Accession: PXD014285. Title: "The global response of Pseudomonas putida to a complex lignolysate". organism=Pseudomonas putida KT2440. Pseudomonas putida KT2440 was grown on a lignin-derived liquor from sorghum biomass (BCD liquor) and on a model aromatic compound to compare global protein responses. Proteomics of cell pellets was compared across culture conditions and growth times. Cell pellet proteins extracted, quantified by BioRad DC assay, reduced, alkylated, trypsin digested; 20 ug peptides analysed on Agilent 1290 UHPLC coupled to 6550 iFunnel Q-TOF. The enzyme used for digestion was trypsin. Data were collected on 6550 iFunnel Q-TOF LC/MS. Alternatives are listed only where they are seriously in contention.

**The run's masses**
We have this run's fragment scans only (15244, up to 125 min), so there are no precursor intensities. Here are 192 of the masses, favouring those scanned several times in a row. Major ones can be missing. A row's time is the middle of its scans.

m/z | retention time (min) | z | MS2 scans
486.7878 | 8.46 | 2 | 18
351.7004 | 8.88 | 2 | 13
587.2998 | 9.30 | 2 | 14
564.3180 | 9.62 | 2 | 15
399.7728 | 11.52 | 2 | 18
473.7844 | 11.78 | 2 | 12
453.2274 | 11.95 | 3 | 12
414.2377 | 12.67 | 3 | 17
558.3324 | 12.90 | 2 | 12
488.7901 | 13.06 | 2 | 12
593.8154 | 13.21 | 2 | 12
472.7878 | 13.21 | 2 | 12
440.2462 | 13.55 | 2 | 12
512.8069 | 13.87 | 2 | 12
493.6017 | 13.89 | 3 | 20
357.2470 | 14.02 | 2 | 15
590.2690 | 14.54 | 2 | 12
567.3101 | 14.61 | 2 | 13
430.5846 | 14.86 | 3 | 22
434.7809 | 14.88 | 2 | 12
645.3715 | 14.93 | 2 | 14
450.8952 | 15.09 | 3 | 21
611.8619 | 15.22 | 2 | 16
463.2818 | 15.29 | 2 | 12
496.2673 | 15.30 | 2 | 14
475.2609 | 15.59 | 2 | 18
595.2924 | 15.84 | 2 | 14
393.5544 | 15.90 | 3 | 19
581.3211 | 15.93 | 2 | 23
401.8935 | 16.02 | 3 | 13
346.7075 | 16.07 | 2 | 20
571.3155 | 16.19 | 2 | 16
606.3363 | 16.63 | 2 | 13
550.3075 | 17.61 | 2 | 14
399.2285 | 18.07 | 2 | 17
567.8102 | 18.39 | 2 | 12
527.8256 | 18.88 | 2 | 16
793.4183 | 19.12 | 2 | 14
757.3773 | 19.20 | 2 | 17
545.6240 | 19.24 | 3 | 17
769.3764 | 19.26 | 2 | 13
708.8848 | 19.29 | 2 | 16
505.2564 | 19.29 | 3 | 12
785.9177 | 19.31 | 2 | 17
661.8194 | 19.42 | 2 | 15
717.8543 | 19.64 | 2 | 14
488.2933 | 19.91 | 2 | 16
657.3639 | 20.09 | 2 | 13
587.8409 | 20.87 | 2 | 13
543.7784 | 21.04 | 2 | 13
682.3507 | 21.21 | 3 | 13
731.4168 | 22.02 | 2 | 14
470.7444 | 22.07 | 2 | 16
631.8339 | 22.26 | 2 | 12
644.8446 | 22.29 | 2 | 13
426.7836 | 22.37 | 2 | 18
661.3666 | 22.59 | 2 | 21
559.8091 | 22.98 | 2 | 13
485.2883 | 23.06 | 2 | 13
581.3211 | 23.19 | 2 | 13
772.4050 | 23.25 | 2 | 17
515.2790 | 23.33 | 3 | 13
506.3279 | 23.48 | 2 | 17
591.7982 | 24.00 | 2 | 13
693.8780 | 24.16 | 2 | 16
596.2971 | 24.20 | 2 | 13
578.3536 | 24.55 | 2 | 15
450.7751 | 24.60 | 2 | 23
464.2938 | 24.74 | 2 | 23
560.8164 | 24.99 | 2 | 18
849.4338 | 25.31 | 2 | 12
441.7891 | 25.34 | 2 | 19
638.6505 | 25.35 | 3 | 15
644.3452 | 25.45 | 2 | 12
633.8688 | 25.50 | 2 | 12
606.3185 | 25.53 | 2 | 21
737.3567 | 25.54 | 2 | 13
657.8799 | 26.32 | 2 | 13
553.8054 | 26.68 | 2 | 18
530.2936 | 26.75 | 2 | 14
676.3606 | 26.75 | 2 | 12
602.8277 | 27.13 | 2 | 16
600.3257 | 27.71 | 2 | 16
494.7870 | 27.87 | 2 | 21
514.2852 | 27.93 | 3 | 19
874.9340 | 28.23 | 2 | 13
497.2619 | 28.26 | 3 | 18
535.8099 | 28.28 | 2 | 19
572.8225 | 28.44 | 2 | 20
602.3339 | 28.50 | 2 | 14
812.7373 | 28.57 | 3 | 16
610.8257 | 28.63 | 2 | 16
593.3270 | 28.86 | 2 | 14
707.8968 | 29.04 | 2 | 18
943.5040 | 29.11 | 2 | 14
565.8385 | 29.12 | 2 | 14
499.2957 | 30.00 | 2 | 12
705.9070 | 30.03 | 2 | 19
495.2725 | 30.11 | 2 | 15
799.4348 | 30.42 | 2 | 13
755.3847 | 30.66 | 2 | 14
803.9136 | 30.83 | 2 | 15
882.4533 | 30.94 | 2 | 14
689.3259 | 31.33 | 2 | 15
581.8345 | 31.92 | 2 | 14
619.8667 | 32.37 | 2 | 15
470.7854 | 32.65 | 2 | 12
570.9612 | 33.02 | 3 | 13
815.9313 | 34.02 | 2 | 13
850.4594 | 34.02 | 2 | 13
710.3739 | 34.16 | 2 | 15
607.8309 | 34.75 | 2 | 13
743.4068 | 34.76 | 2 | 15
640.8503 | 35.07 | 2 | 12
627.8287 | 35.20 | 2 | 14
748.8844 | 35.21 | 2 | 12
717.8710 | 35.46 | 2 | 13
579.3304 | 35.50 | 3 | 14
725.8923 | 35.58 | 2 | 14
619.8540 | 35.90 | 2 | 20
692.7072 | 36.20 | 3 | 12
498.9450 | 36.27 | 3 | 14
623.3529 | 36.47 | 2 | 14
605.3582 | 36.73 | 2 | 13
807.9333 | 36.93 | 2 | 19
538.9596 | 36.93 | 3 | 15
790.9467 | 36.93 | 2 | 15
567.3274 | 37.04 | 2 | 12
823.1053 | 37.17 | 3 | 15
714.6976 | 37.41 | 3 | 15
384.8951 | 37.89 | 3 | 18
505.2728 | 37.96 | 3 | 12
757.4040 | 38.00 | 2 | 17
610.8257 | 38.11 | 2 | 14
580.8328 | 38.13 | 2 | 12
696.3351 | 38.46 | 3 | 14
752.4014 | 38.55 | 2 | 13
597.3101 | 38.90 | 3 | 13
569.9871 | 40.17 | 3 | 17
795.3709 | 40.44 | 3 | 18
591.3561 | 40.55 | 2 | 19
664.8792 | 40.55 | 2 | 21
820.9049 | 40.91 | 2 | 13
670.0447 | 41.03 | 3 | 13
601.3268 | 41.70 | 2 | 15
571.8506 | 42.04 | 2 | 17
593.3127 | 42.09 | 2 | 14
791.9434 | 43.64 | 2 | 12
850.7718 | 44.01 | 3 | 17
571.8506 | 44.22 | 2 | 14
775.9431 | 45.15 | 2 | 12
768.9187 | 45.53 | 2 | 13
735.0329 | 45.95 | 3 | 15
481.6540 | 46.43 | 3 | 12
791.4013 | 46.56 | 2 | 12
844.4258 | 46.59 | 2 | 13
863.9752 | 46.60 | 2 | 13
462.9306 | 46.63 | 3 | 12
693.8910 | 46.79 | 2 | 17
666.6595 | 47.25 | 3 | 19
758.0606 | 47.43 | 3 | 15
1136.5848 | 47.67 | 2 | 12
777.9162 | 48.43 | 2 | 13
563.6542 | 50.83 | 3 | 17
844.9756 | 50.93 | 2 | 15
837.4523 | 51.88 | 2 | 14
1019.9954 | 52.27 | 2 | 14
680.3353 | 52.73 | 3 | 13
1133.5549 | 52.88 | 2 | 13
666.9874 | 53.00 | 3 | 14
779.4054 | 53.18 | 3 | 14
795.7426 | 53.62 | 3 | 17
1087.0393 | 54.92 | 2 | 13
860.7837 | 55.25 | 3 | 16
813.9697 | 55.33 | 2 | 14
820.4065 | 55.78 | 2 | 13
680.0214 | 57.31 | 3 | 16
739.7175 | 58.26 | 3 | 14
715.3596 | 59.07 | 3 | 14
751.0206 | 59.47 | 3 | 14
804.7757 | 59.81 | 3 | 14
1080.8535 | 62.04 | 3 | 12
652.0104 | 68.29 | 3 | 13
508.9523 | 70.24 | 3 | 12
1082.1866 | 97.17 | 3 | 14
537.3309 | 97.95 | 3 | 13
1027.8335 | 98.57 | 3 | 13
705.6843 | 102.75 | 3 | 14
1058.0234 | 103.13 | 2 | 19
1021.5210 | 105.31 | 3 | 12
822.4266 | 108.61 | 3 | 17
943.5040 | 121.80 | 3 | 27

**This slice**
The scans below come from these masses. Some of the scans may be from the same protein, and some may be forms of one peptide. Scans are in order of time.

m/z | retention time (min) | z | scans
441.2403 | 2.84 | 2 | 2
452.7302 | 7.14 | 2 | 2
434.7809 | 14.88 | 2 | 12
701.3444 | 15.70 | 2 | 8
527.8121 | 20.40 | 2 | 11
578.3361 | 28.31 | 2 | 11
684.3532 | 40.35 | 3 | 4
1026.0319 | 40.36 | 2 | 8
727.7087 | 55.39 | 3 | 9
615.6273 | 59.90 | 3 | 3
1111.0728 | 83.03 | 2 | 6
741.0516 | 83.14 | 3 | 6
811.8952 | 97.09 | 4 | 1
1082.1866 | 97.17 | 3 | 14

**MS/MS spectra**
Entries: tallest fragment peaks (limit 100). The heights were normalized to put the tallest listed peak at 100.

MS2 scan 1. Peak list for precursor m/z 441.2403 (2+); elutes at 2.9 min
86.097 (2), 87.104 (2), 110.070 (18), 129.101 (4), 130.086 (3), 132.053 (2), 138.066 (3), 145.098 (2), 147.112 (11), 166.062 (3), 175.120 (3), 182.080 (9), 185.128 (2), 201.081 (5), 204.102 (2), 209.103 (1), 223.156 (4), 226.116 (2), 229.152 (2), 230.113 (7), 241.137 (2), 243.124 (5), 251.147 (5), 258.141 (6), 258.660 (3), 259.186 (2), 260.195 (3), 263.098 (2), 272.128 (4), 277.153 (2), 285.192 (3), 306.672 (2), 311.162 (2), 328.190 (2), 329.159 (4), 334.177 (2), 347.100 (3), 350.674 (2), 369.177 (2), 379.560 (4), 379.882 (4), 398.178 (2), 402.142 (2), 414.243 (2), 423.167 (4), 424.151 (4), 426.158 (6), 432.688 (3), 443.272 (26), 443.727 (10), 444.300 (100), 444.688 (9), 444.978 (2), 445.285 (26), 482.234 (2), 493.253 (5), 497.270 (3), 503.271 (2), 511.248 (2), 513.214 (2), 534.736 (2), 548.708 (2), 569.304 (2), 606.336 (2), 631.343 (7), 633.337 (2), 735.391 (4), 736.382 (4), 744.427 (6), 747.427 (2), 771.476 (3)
Ion assignments: imm(L/I) at 86.097; imm(H) at 110.070; y1-H2O at 129.101; y1-NH3 at 130.086; y1 at 147.112; a2 at 223.156; b4 at 493.253; b5 at 606.336; y5 at 631.343; y6 at 744.427
Best candidate: HINQLEK
ID confidence: 0.50
Lower-ranked matches: HINQIEK, probability 0.50
The I/L forms fit the peaks equally well.

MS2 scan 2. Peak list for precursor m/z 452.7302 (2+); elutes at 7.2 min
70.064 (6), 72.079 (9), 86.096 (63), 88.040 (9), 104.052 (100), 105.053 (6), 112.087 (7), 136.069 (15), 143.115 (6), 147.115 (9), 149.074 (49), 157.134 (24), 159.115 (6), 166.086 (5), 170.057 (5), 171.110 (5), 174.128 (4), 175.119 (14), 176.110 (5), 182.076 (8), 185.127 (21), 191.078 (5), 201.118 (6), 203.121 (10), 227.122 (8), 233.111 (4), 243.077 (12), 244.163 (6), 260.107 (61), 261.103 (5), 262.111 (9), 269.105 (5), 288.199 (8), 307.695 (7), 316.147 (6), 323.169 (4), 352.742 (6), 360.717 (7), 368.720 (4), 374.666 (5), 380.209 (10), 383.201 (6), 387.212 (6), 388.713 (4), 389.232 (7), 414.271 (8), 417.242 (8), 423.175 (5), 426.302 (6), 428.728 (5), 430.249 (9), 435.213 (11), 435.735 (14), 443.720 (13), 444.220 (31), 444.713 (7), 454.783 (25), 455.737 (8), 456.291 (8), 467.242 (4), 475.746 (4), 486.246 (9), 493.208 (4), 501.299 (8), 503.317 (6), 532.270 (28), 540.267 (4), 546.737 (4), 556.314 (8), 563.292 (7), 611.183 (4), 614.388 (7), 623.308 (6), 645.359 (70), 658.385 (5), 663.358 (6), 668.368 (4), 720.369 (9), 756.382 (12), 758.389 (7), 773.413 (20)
Ion assignments: imm(L/I) at 86.096; imm(D) at 88.040; imm(M) at 104.052; imm(R-NH3) at 112.087; y1 at 175.119; b2-NH3 at 243.077; b2 at 260.107; y2 at 288.199; y6^2 at 387.212; y3 at 417.242; prec-H2O^2 at 443.720; prec-NH3^2 at 444.220; y4 at 532.270; y5 at 645.359; y6-NH3 at 756.382; y6 at 773.413
Best candidate: MQLDEIR
ID confidence: 0.99

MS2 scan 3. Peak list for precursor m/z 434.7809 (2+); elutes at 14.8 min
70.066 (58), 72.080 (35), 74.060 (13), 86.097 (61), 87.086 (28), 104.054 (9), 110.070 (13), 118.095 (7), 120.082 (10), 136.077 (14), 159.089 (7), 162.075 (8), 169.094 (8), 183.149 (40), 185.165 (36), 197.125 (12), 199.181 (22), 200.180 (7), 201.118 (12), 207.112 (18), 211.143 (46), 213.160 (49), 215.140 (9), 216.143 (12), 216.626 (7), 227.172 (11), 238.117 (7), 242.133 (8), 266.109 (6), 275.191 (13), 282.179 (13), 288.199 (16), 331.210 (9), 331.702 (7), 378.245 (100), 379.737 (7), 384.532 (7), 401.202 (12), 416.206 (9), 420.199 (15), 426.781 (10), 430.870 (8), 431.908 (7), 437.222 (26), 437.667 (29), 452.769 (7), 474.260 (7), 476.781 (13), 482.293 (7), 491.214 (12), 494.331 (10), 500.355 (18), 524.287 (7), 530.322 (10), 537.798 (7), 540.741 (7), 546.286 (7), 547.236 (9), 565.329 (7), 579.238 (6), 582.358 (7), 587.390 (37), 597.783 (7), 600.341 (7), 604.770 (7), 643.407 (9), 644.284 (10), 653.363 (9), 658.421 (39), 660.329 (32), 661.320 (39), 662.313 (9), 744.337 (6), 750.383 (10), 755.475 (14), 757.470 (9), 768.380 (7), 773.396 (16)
Ion assignments: imm(P) at 70.066; imm(V) at 72.080; imm(L/I) at 86.097; a2 at 183.149; b2 at 211.143; b3 at 282.179; y2 at 288.199; y7^2 at 378.245; y4 at 500.355; y5 at 587.390; y6 at 658.421; y7 at 755.475
Best candidate: LPASVLLR
ID confidence: 0.99

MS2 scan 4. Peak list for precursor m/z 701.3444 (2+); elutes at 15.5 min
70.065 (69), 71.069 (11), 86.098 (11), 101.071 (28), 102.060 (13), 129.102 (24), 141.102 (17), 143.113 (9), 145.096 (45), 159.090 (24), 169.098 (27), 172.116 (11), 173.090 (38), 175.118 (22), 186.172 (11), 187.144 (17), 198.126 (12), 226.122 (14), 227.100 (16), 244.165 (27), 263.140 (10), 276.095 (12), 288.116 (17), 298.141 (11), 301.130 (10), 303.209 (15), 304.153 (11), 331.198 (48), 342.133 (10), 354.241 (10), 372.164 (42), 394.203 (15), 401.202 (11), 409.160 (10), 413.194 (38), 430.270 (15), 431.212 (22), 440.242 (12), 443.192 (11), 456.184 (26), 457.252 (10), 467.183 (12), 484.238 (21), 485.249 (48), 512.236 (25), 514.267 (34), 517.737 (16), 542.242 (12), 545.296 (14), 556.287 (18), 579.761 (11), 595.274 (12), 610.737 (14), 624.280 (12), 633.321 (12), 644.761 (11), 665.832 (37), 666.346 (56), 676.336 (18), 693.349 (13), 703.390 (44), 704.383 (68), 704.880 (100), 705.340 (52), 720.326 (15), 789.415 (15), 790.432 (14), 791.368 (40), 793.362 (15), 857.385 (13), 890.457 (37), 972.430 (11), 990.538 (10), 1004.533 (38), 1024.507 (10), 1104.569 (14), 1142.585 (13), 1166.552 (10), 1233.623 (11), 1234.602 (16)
Ion assignments: imm(P) at 70.065; imm(P) iso1 at 71.069; imm(L/I) at 86.098; y1-H2O at 129.102; a2 at 141.102; b2 at 169.098; y2 at 244.165; b3 at 298.141; y3 at 331.198; internal PED at 342.133; y4 at 430.270; a5 at 484.238; b5 at 512.236; y5 at 545.296; b6-H2O at 595.274; y12^2 at 665.832; y6 at 676.336; y7 at 789.415; y8 at 890.457; b9 at 972.430; y10 at 1104.569; y11 at 1233.623
Best candidate: APEDVTLMDVSPK
ID confidence: 0.99

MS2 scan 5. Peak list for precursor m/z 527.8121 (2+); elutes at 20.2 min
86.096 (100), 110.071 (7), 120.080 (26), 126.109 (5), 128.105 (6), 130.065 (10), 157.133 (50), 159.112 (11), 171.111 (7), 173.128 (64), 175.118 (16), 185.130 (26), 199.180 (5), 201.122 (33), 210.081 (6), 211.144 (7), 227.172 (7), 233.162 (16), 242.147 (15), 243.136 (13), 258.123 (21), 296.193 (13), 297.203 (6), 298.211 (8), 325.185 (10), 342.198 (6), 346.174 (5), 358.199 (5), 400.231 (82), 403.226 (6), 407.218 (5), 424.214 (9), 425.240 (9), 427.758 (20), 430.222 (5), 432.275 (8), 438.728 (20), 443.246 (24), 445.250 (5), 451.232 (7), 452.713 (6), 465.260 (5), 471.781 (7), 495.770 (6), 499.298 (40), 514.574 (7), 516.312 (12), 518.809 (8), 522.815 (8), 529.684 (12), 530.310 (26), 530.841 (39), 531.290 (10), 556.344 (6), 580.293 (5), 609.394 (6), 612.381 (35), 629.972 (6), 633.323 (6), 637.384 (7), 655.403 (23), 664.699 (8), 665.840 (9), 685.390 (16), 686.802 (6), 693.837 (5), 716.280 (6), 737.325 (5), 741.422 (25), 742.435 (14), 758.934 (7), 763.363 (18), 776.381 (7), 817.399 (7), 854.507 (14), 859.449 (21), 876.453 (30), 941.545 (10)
Ion assignments: imm(L/I) at 86.096; a2 at 173.128; y1 at 175.118; b2 at 201.122; b3-H2O at 296.193; internal VPQ at 325.185; y3 at 400.231; b4-H2O at 425.240; y7^2 at 427.758; b4 at 443.246; y4 at 499.298; prec-H2O^2 at 518.809; b5 at 556.344; y5 at 612.381; b6-H2O at 637.384; b6 at 655.403; y6 at 741.422; y7 at 854.507; y8 at 941.545
Best candidate: LSLELVPQR
ID confidence: 0.99

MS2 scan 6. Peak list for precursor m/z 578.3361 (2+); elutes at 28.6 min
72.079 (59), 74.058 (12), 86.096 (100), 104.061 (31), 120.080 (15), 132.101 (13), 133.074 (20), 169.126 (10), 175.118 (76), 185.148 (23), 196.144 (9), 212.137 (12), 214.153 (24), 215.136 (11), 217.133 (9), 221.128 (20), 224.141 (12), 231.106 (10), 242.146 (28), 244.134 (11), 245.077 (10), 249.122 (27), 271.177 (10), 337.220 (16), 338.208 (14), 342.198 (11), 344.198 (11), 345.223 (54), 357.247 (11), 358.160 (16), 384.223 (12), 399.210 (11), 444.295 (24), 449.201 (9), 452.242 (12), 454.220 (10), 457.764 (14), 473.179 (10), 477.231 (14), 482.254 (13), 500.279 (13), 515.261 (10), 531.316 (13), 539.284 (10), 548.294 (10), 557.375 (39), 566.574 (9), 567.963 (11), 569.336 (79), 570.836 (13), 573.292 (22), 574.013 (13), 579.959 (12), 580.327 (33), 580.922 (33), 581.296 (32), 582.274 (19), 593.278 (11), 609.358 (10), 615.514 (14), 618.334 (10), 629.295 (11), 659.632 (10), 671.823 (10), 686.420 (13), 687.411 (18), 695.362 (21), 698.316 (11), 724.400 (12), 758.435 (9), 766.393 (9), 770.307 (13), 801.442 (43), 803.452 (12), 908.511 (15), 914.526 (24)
Ion assignments: imm(V) at 72.079; imm(L/I) at 86.096; y1 at 175.118; a2 at 214.153; b2-H2O at 224.141; b2 at 242.146; internal DE at 245.077; b3-H2O at 337.220; b3-NH3 at 338.208; internal LID at 342.198; y3 at 345.223; internal IDE at 358.160; y4 at 444.295; b4-H2O at 452.242; y8^2 at 457.764; y5 at 557.375; prec-H2O^2 at 569.336; b5-H2O at 581.296; b5-NH3 at 582.274; y6 at 686.420; b6-NH3 at 695.362; y7 at 801.442; y8 at 914.526
Best candidate: QLIDELVAVR
ID confidence: 0.99

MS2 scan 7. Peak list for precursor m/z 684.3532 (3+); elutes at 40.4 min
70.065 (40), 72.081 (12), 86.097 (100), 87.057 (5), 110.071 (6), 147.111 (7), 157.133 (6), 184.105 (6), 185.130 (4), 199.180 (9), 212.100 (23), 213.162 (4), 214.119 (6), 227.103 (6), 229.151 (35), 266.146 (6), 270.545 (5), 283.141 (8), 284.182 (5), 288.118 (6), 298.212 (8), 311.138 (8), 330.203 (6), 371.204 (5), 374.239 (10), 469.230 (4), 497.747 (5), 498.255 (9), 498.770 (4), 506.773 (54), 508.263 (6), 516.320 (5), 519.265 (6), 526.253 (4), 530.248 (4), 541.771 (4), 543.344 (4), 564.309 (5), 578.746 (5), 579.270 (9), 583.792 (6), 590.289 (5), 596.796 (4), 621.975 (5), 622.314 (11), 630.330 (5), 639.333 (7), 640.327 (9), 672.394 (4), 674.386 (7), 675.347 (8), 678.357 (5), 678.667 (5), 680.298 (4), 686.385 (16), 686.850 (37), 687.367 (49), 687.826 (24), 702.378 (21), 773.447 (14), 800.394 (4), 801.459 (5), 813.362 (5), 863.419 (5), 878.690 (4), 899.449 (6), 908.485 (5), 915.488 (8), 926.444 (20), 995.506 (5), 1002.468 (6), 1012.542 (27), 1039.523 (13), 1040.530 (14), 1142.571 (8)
Ion assignments: imm(P) at 70.065; imm(V) at 72.081; imm(L/I) at 86.097; y1 at 147.111; internal AL-CO at 157.133; internal AL at 185.130; internal PN at 212.100; internal NV at 214.119; internal PE at 227.103; internal TAD at 288.118; y3 at 374.239; internal PEEI at 469.230; y10-NH3^2 at 498.255; y10^2 at 506.773; y5 at 516.320; b5 at 526.253; b6 at 639.333; prec-H2O^3 at 678.357; y7 at 702.378; y9 at 915.488; b9 at 926.444; y10-NH3 at 995.506; y10 at 1012.542; b10 at 1039.523; b10 iso1 at 1040.530
Best candidate: LGPEEITADIPNVGEAALNK
ID confidence: 0.99

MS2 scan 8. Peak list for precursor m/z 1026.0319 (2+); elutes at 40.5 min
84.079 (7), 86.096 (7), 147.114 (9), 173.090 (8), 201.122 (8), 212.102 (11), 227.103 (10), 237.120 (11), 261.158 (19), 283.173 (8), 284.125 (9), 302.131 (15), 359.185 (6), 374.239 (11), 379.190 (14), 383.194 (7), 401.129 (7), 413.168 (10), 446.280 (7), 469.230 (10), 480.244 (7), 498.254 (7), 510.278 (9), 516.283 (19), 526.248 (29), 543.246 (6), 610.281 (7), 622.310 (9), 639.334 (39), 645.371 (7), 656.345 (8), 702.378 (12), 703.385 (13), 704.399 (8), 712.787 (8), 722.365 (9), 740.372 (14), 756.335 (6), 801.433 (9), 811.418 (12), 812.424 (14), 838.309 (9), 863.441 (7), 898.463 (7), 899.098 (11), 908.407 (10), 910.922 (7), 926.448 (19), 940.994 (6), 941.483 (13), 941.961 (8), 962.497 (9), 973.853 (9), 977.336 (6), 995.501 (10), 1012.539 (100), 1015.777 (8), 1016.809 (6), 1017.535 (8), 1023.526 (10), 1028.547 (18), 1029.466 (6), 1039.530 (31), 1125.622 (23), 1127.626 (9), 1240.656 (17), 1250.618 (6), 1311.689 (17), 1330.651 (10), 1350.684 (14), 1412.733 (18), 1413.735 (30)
Same neutral mass as scan 7, in a different charge state and at about the same time. Shared peaks include that scan's b5, b6, b9, b10, y1, y3, y7 and y10.
Ion assignments: imm(L/I) at 86.096; y1 at 147.114; internal TA at 173.090; internal PN at 212.102; internal PE at 227.103; y2 at 261.158; internal GPE at 284.125; y3 at 374.239; b4-H2O at 379.190; internal GPEE at 413.168; internal PEEI at 469.230; y10-NH3^2 at 498.254; b5 at 526.248; b6 at 639.334; y13^2 at 656.345; y7 at 702.378; b7-H2O at 722.365; b7 at 740.372; y8 at 801.433; b8 at 811.418; y9-NH3 at 898.463; b9 at 926.448; y18^2 at 940.994; y10-NH3 at 995.501; y10 at 1012.539; prec-NH3^2 at 1017.535; b10 at 1039.530; y11 at 1125.622; y12 at 1240.656; b12 at 1250.618; y13 at 1311.689; y14 at 1412.733; y14 iso1 at 1413.735
Best candidate: LGPEEITADIPNVGEAALNK
ID confidence: 0.99

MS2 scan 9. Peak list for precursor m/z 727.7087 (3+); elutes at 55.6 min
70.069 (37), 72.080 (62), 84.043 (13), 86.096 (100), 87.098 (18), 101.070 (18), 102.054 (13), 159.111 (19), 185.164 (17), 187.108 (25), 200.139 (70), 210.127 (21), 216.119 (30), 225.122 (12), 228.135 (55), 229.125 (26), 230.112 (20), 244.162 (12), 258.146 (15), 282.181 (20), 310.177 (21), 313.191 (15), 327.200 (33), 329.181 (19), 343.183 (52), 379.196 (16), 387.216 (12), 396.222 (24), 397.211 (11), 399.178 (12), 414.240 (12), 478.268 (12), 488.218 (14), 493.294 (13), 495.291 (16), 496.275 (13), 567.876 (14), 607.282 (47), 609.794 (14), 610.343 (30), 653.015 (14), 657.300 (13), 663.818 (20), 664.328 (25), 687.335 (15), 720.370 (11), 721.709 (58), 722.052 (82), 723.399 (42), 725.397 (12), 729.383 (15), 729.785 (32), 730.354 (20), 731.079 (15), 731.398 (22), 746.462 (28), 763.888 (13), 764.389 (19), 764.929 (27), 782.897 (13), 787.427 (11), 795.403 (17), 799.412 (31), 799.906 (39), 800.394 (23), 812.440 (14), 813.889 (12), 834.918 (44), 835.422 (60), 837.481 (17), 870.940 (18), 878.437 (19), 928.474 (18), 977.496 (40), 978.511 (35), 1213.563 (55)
Ion assignments: imm(V) at 72.080; imm(L/I) at 86.096; a1 at 101.070; imm(E) at 102.054; internal VS-CO at 159.111; internal VS at 187.108; a2 at 200.139; b2-H2O at 210.127; b2 at 228.135; internal AAS at 230.112; internal SVA at 258.146; b3-NH3 at 310.177; b3 at 327.200; internal SVAA at 329.181; b4-H2O at 396.222; b4-NH3 at 397.211; b4 at 414.240; b5-H2O at 495.291; b5-NH3 at 496.275; y10^2 at 607.282; y11^2 at 663.818; y12^2 at 720.370; prec-H2O^3 at 721.709; prec-NH3^3 at 722.052; b8-NH3 at 725.397; y13^2 at 763.888; y13^2 iso1 at 764.389; b15-H2O^2 at 787.427; y14^2 at 799.412; y14^2 iso1 at 799.906; y15^2 at 834.918; y15^2 iso1 at 835.422; b9-H2O at 837.481; y18^2 at 977.496; y10 at 1213.563
Best candidate: QVVSVAASLIPFLEHDDANR
ID confidence: 0.90

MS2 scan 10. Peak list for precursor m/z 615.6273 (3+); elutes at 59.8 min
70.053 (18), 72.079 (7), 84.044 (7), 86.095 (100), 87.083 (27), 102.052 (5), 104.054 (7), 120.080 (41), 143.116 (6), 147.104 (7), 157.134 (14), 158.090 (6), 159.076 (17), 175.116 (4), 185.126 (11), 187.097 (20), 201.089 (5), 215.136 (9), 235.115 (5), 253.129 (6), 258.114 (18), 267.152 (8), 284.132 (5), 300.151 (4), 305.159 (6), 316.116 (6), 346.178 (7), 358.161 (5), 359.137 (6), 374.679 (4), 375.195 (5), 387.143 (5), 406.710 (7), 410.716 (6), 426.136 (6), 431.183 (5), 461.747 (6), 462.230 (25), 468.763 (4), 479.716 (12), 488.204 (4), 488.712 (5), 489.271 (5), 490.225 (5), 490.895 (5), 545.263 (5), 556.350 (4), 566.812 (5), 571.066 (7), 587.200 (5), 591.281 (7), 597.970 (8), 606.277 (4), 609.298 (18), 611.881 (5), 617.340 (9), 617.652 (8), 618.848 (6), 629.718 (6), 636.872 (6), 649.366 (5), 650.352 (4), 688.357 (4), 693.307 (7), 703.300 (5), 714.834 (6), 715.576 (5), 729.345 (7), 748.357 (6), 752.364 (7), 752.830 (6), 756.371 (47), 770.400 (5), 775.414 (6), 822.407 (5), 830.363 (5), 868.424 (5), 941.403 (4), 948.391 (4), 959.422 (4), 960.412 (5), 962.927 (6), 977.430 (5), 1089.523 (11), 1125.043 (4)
Ion assignments: imm(E-H2O) at 84.044; imm(L/I) at 86.095; imm(F) at 120.080; y1-NH3 at 158.090; a2 at 159.076; y1 at 175.116; y5^2 at 305.159; y3 at 375.195; b4 at 387.143; y4 at 462.230; b5 at 488.204; y5-H2O at 591.281; y5 at 609.298; b7 at 748.357; y6 at 756.371; b9-NH3 at 959.422; b10 at 1089.523
Best candidate: DAAETLFNNLFFSAER
ID confidence: 0.99

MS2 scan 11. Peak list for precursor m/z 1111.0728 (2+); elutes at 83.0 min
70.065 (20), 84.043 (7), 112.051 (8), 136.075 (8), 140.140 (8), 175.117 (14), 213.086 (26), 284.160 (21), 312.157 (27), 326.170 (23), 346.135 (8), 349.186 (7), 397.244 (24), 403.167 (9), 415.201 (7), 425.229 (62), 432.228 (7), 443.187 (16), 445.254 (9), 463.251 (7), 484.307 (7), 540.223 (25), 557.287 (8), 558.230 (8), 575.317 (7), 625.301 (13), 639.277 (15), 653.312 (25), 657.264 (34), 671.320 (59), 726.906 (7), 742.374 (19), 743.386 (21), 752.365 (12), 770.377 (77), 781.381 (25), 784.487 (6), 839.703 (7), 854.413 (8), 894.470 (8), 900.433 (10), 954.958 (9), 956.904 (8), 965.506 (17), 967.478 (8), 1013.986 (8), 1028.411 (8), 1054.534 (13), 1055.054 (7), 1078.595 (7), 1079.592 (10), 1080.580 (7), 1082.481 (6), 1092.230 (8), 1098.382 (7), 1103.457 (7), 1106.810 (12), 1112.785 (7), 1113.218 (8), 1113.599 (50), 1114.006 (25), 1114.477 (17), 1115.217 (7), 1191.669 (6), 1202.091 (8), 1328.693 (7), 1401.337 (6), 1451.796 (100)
Ion assignments: imm(P) at 70.065; imm(Q-NH3) at 84.043; imm(Y) at 136.075; y1 at 175.117; internal PDV at 312.157; b3 at 326.170; b6 at 671.320; b7-H2O at 752.365; b7 at 770.377; y6 at 781.381; y7 at 894.470; y8 at 965.506; y18^2 at 1054.534; y9 at 1078.595; y10 at 1191.669; y12 at 1451.796
Best candidate: LPDVMDVPYLLAIQLDSYR
ID confidence: 0.99

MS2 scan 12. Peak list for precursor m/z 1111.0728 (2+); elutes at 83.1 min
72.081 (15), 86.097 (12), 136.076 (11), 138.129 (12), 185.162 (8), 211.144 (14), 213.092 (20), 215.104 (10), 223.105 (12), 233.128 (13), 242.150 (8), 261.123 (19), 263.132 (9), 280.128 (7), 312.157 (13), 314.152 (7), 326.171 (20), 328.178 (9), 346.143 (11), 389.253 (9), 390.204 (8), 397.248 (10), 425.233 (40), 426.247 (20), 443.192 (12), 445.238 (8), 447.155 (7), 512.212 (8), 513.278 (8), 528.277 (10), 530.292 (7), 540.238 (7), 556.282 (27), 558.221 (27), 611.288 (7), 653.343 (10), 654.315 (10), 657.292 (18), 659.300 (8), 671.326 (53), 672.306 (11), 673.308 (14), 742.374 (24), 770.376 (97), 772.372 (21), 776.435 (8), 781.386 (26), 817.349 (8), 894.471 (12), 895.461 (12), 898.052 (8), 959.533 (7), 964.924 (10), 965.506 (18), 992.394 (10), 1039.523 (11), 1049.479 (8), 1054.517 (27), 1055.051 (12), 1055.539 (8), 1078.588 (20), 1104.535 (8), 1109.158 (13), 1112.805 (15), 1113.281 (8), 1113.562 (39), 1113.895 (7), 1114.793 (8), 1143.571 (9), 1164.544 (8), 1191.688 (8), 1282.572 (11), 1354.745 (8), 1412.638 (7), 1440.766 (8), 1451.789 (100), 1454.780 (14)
Same precursor as scan 11 and at about the same time. The peaks in common include scan 11's b3, b7, y6, y7, y8, y9, y10 and y12.
Ion assignments: imm(V) at 72.081; imm(L/I) at 86.097; imm(Y) at 136.076; b2 at 211.144; internal PDV at 312.157; b3 at 326.171; internal DVM at 346.143; a4 at 397.248; b4 at 425.233; y4 at 540.238; b5 at 556.282; internal PDVMD at 558.221; internal PDVMDV at 657.292; b7 at 770.376; y6 at 781.386; y7 at 894.471; y8 at 965.506; y9 at 1078.588; b10 at 1143.571; y10 at 1191.688; y11 at 1354.745; b13 at 1440.766; y12 at 1451.789
Best candidate: LPDVMDVPYLLAIQLDSYR
ID confidence: 0.99

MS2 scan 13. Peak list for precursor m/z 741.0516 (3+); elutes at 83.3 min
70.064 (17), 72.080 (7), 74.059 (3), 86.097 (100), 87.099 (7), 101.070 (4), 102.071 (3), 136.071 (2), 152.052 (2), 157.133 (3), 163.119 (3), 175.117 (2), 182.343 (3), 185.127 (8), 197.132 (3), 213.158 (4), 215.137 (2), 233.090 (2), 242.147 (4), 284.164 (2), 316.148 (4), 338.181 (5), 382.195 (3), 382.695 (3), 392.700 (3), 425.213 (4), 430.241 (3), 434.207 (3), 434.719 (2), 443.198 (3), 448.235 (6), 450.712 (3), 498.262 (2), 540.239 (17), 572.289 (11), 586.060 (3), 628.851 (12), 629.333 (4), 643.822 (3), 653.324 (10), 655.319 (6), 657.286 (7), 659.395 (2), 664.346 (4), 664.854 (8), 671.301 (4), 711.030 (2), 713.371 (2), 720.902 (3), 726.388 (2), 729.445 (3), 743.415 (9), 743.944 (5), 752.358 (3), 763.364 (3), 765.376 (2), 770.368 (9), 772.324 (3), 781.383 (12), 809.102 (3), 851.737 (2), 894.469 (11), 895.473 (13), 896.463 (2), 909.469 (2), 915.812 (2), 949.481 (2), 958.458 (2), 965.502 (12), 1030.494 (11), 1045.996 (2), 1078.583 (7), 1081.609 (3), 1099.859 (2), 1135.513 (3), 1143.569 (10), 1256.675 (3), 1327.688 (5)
The same neutral mass as scan 11, in a different charge state and at about the same time. The peaks in common include that scan's b7, y1, y6, y7, y8 and y9.
Ion assignments: imm(P) at 70.064; imm(V) at 72.080; imm(L/I) at 86.097; imm(L/I) iso1 at 87.099; imm(Q) at 101.070; internal LA-CO at 157.133; y1 at 175.117; internal LA at 185.127; internal IQ at 242.147; internal LDS at 316.148; y2 at 338.181; y6-H2O^2 at 382.195; y3 at 425.213; y4 at 540.239; y5 at 653.324; internal PDVMDV at 657.286; b6 at 671.301; y12^2 at 726.388; b7-H2O at 752.358; y6-H2O at 763.364; b7 at 770.368; y6 at 781.383; y7 at 894.469; y8 at 965.502; b9 at 1030.494; y9 at 1078.583; b10 at 1143.569; b11 at 1256.675; b12 at 1327.688
Best candidate: LPDVMDVPYLLAIQLDSYR
ID confidence: 0.99

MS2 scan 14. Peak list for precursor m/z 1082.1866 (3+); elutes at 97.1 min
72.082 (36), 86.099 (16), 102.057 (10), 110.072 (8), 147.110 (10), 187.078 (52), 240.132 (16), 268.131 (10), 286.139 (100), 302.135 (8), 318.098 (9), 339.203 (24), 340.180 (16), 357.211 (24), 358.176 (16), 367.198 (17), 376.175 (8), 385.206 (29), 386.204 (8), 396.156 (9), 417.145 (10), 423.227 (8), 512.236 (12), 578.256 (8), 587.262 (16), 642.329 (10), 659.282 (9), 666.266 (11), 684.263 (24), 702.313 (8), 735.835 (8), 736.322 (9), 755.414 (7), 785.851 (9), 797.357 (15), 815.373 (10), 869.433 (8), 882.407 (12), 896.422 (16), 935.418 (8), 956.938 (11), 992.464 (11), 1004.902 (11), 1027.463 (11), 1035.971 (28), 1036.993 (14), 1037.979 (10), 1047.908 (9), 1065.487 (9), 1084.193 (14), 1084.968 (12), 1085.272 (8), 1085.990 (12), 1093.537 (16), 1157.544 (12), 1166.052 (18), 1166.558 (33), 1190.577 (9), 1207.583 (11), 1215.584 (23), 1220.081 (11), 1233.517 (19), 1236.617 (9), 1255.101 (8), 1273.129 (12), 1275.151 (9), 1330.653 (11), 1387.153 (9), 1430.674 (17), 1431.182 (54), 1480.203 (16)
Ion assignments: imm(V) at 72.082; imm(H) at 110.072; y1 at 147.110; b3-H2O at 268.131; b3 at 286.139; a4 at 357.211; y3-H2O at 358.176; b4-H2O at 367.198; y3 at 376.175; b4 at 385.206; y5 at 578.256; b6 at 587.262; b7-H2O at 684.263; y14^2 at 735.835; y7 at 736.322; b8-H2O at 797.357; b8 at 815.373; b9-H2O at 896.422; y9 at 935.418; y18^2 at 956.938; y19^2 at 992.464; y20-NH3^2 at 1027.463; y20^2 at 1035.971; y22-NH3^2 at 1157.544; y22^2 at 1166.052; y22^2 iso1 at 1166.558; y23^2 at 1215.584; b24^2 at 1255.101; y26^2 at 1387.153; y27^2 at 1430.674; y27^2 iso1 at 1431.182; y28^2 at 1480.203
Best candidate: EGVVSDDIVFLSAIEEADHVIAQASAAMNDK
ID confidence: 0.90

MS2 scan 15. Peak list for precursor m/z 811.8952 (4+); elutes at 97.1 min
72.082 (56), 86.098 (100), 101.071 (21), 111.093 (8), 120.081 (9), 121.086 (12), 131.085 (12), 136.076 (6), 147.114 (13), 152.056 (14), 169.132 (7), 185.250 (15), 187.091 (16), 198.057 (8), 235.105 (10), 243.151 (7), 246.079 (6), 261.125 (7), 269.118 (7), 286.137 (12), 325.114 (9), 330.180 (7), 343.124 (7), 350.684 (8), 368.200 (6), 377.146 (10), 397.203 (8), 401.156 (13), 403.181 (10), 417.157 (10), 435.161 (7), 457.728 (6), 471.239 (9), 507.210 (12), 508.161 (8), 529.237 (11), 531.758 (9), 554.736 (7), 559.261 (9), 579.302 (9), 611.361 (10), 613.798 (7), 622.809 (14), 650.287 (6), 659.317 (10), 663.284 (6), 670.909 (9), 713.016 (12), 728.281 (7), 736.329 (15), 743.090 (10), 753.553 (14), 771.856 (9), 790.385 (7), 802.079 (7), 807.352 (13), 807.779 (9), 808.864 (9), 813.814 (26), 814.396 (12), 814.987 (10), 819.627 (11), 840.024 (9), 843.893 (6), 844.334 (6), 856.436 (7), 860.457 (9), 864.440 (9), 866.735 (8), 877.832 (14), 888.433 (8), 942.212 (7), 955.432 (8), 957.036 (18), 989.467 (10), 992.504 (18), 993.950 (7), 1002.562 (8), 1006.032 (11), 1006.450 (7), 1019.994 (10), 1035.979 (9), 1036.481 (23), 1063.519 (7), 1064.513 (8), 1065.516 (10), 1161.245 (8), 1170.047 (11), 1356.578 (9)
Same neutral mass as scan 14, at another charge and at about the same time. Shared peaks include scan 14's b3, y1, y7 and y20^2.
Ion assignments: imm(V) at 72.082; imm(L/I) at 86.098; imm(Q) at 101.071; imm(F) at 120.081; y1 at 147.114; b3 at 286.137; internal VSDD at 417.157; y4 at 507.210; y7 at 736.329; y8 at 807.352; y10 at 1006.450; y20^2 at 1035.979; b20^2 at 1063.519
Best candidate: EGVVSDDIVFLSAIEEADHVIAQASAAMNDK
ID confidence: 0.60
Lower-ranked matches: something unlisted, probability 0.40

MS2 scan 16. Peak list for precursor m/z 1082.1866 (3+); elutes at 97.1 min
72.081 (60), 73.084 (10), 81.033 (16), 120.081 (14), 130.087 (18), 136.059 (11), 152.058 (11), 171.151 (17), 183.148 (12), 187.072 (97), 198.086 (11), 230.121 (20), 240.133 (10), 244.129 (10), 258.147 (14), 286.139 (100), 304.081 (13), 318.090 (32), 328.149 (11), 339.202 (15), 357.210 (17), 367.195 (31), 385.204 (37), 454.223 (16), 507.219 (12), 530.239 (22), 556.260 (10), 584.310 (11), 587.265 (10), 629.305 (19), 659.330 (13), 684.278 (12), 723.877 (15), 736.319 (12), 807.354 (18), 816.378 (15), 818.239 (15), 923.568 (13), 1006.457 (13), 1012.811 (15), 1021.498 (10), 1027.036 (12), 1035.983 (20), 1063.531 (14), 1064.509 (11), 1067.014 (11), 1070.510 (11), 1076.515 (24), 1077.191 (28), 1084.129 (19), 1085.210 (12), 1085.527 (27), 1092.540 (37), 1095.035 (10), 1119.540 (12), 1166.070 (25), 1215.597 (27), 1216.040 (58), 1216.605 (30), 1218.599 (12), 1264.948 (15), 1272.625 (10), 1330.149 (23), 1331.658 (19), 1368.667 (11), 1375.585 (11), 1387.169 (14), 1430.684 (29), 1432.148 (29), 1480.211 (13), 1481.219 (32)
The same precursor as scan 14 and at about the same time. Recurring here: scan 14's b6, y7, y20^2, y22^2, y23^2, y26^2, y27^2 and y28^2.
Ion assignments: imm(V) at 72.081; imm(V) iso1 at 73.084; imm(F) at 120.081; y1-NH3 at 130.087; b2 at 187.072; y2-H2O at 244.129; a3 at 258.147; b3 at 286.139; internal SDD at 318.090; a4 at 357.210; b4-H2O at 367.195; b4 at 385.204; b5-H2O at 454.223; y4 at 507.219; b6 at 587.265; b7-H2O at 684.278; y7 at 736.319; y8 at 807.354; y10 at 1006.457; y20^2 at 1035.983; b20^2 at 1063.531; prec-NH3^3 at 1076.515; y21^2 at 1092.540; y11 at 1119.540; y22^2 at 1166.070; y23^2 at 1215.597; y12 at 1218.599; y26^2 at 1387.169; y27^2 at 1430.684; y28^2 at 1480.211
Best candidate: EGVVSDDIVFLSAIEEADHVIAQASAAMNDK
ID confidence: 0.99

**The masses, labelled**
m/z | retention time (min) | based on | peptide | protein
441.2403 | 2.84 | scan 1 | HINQLEK (I or L uncertain) | rpoB
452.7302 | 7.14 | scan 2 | MQLDEIR | rpoB
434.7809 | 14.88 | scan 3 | LPASVLLR | rpoB
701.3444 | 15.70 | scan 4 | APEDVTLMDVSPK | rpoB
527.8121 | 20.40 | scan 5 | LSLELVPQR | rpoB
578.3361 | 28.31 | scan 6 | QLIDELVAVR | rpoB
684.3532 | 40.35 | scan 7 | LGPEEITADIPNVGEAALNK | rpoB
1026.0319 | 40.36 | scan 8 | LGPEEITADIPNVGEAALNK | rpoB
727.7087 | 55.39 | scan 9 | QVVSVAASLIPFLEHDDANR | rpoB
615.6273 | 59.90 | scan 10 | DAAETLFNNLFFSAER | rpoB
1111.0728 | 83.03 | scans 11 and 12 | LPDVMDVPYLLAIQLDSYR | rpoB
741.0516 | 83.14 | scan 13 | LPDVMDVPYLLAIQLDSYR | rpoB
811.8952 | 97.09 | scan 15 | EGVVSDDIVFLSAIEEADHVIAQASAAMNDK (uncertain) | rpoB, if the peptide is right
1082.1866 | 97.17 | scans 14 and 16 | EGVVSDDIVFLSAIEEADHVIAQASAAMNDK | rpoB

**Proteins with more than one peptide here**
- Scans 1, 2, 3, 4, 5, 6, 7, 8, 9, 10, 11, 12, 13, 14 and 16: 11 peptides of DNA-directed RNA polymerase subunit beta (rpoB, Q88QP2). These scans cover residues 18-36, 208-215, 241-249, 278-284, 384-399, 601-631, 633-642, 651-683, 850-869 and 956-962 of its 1357 residues. Scan 15 may belong here too.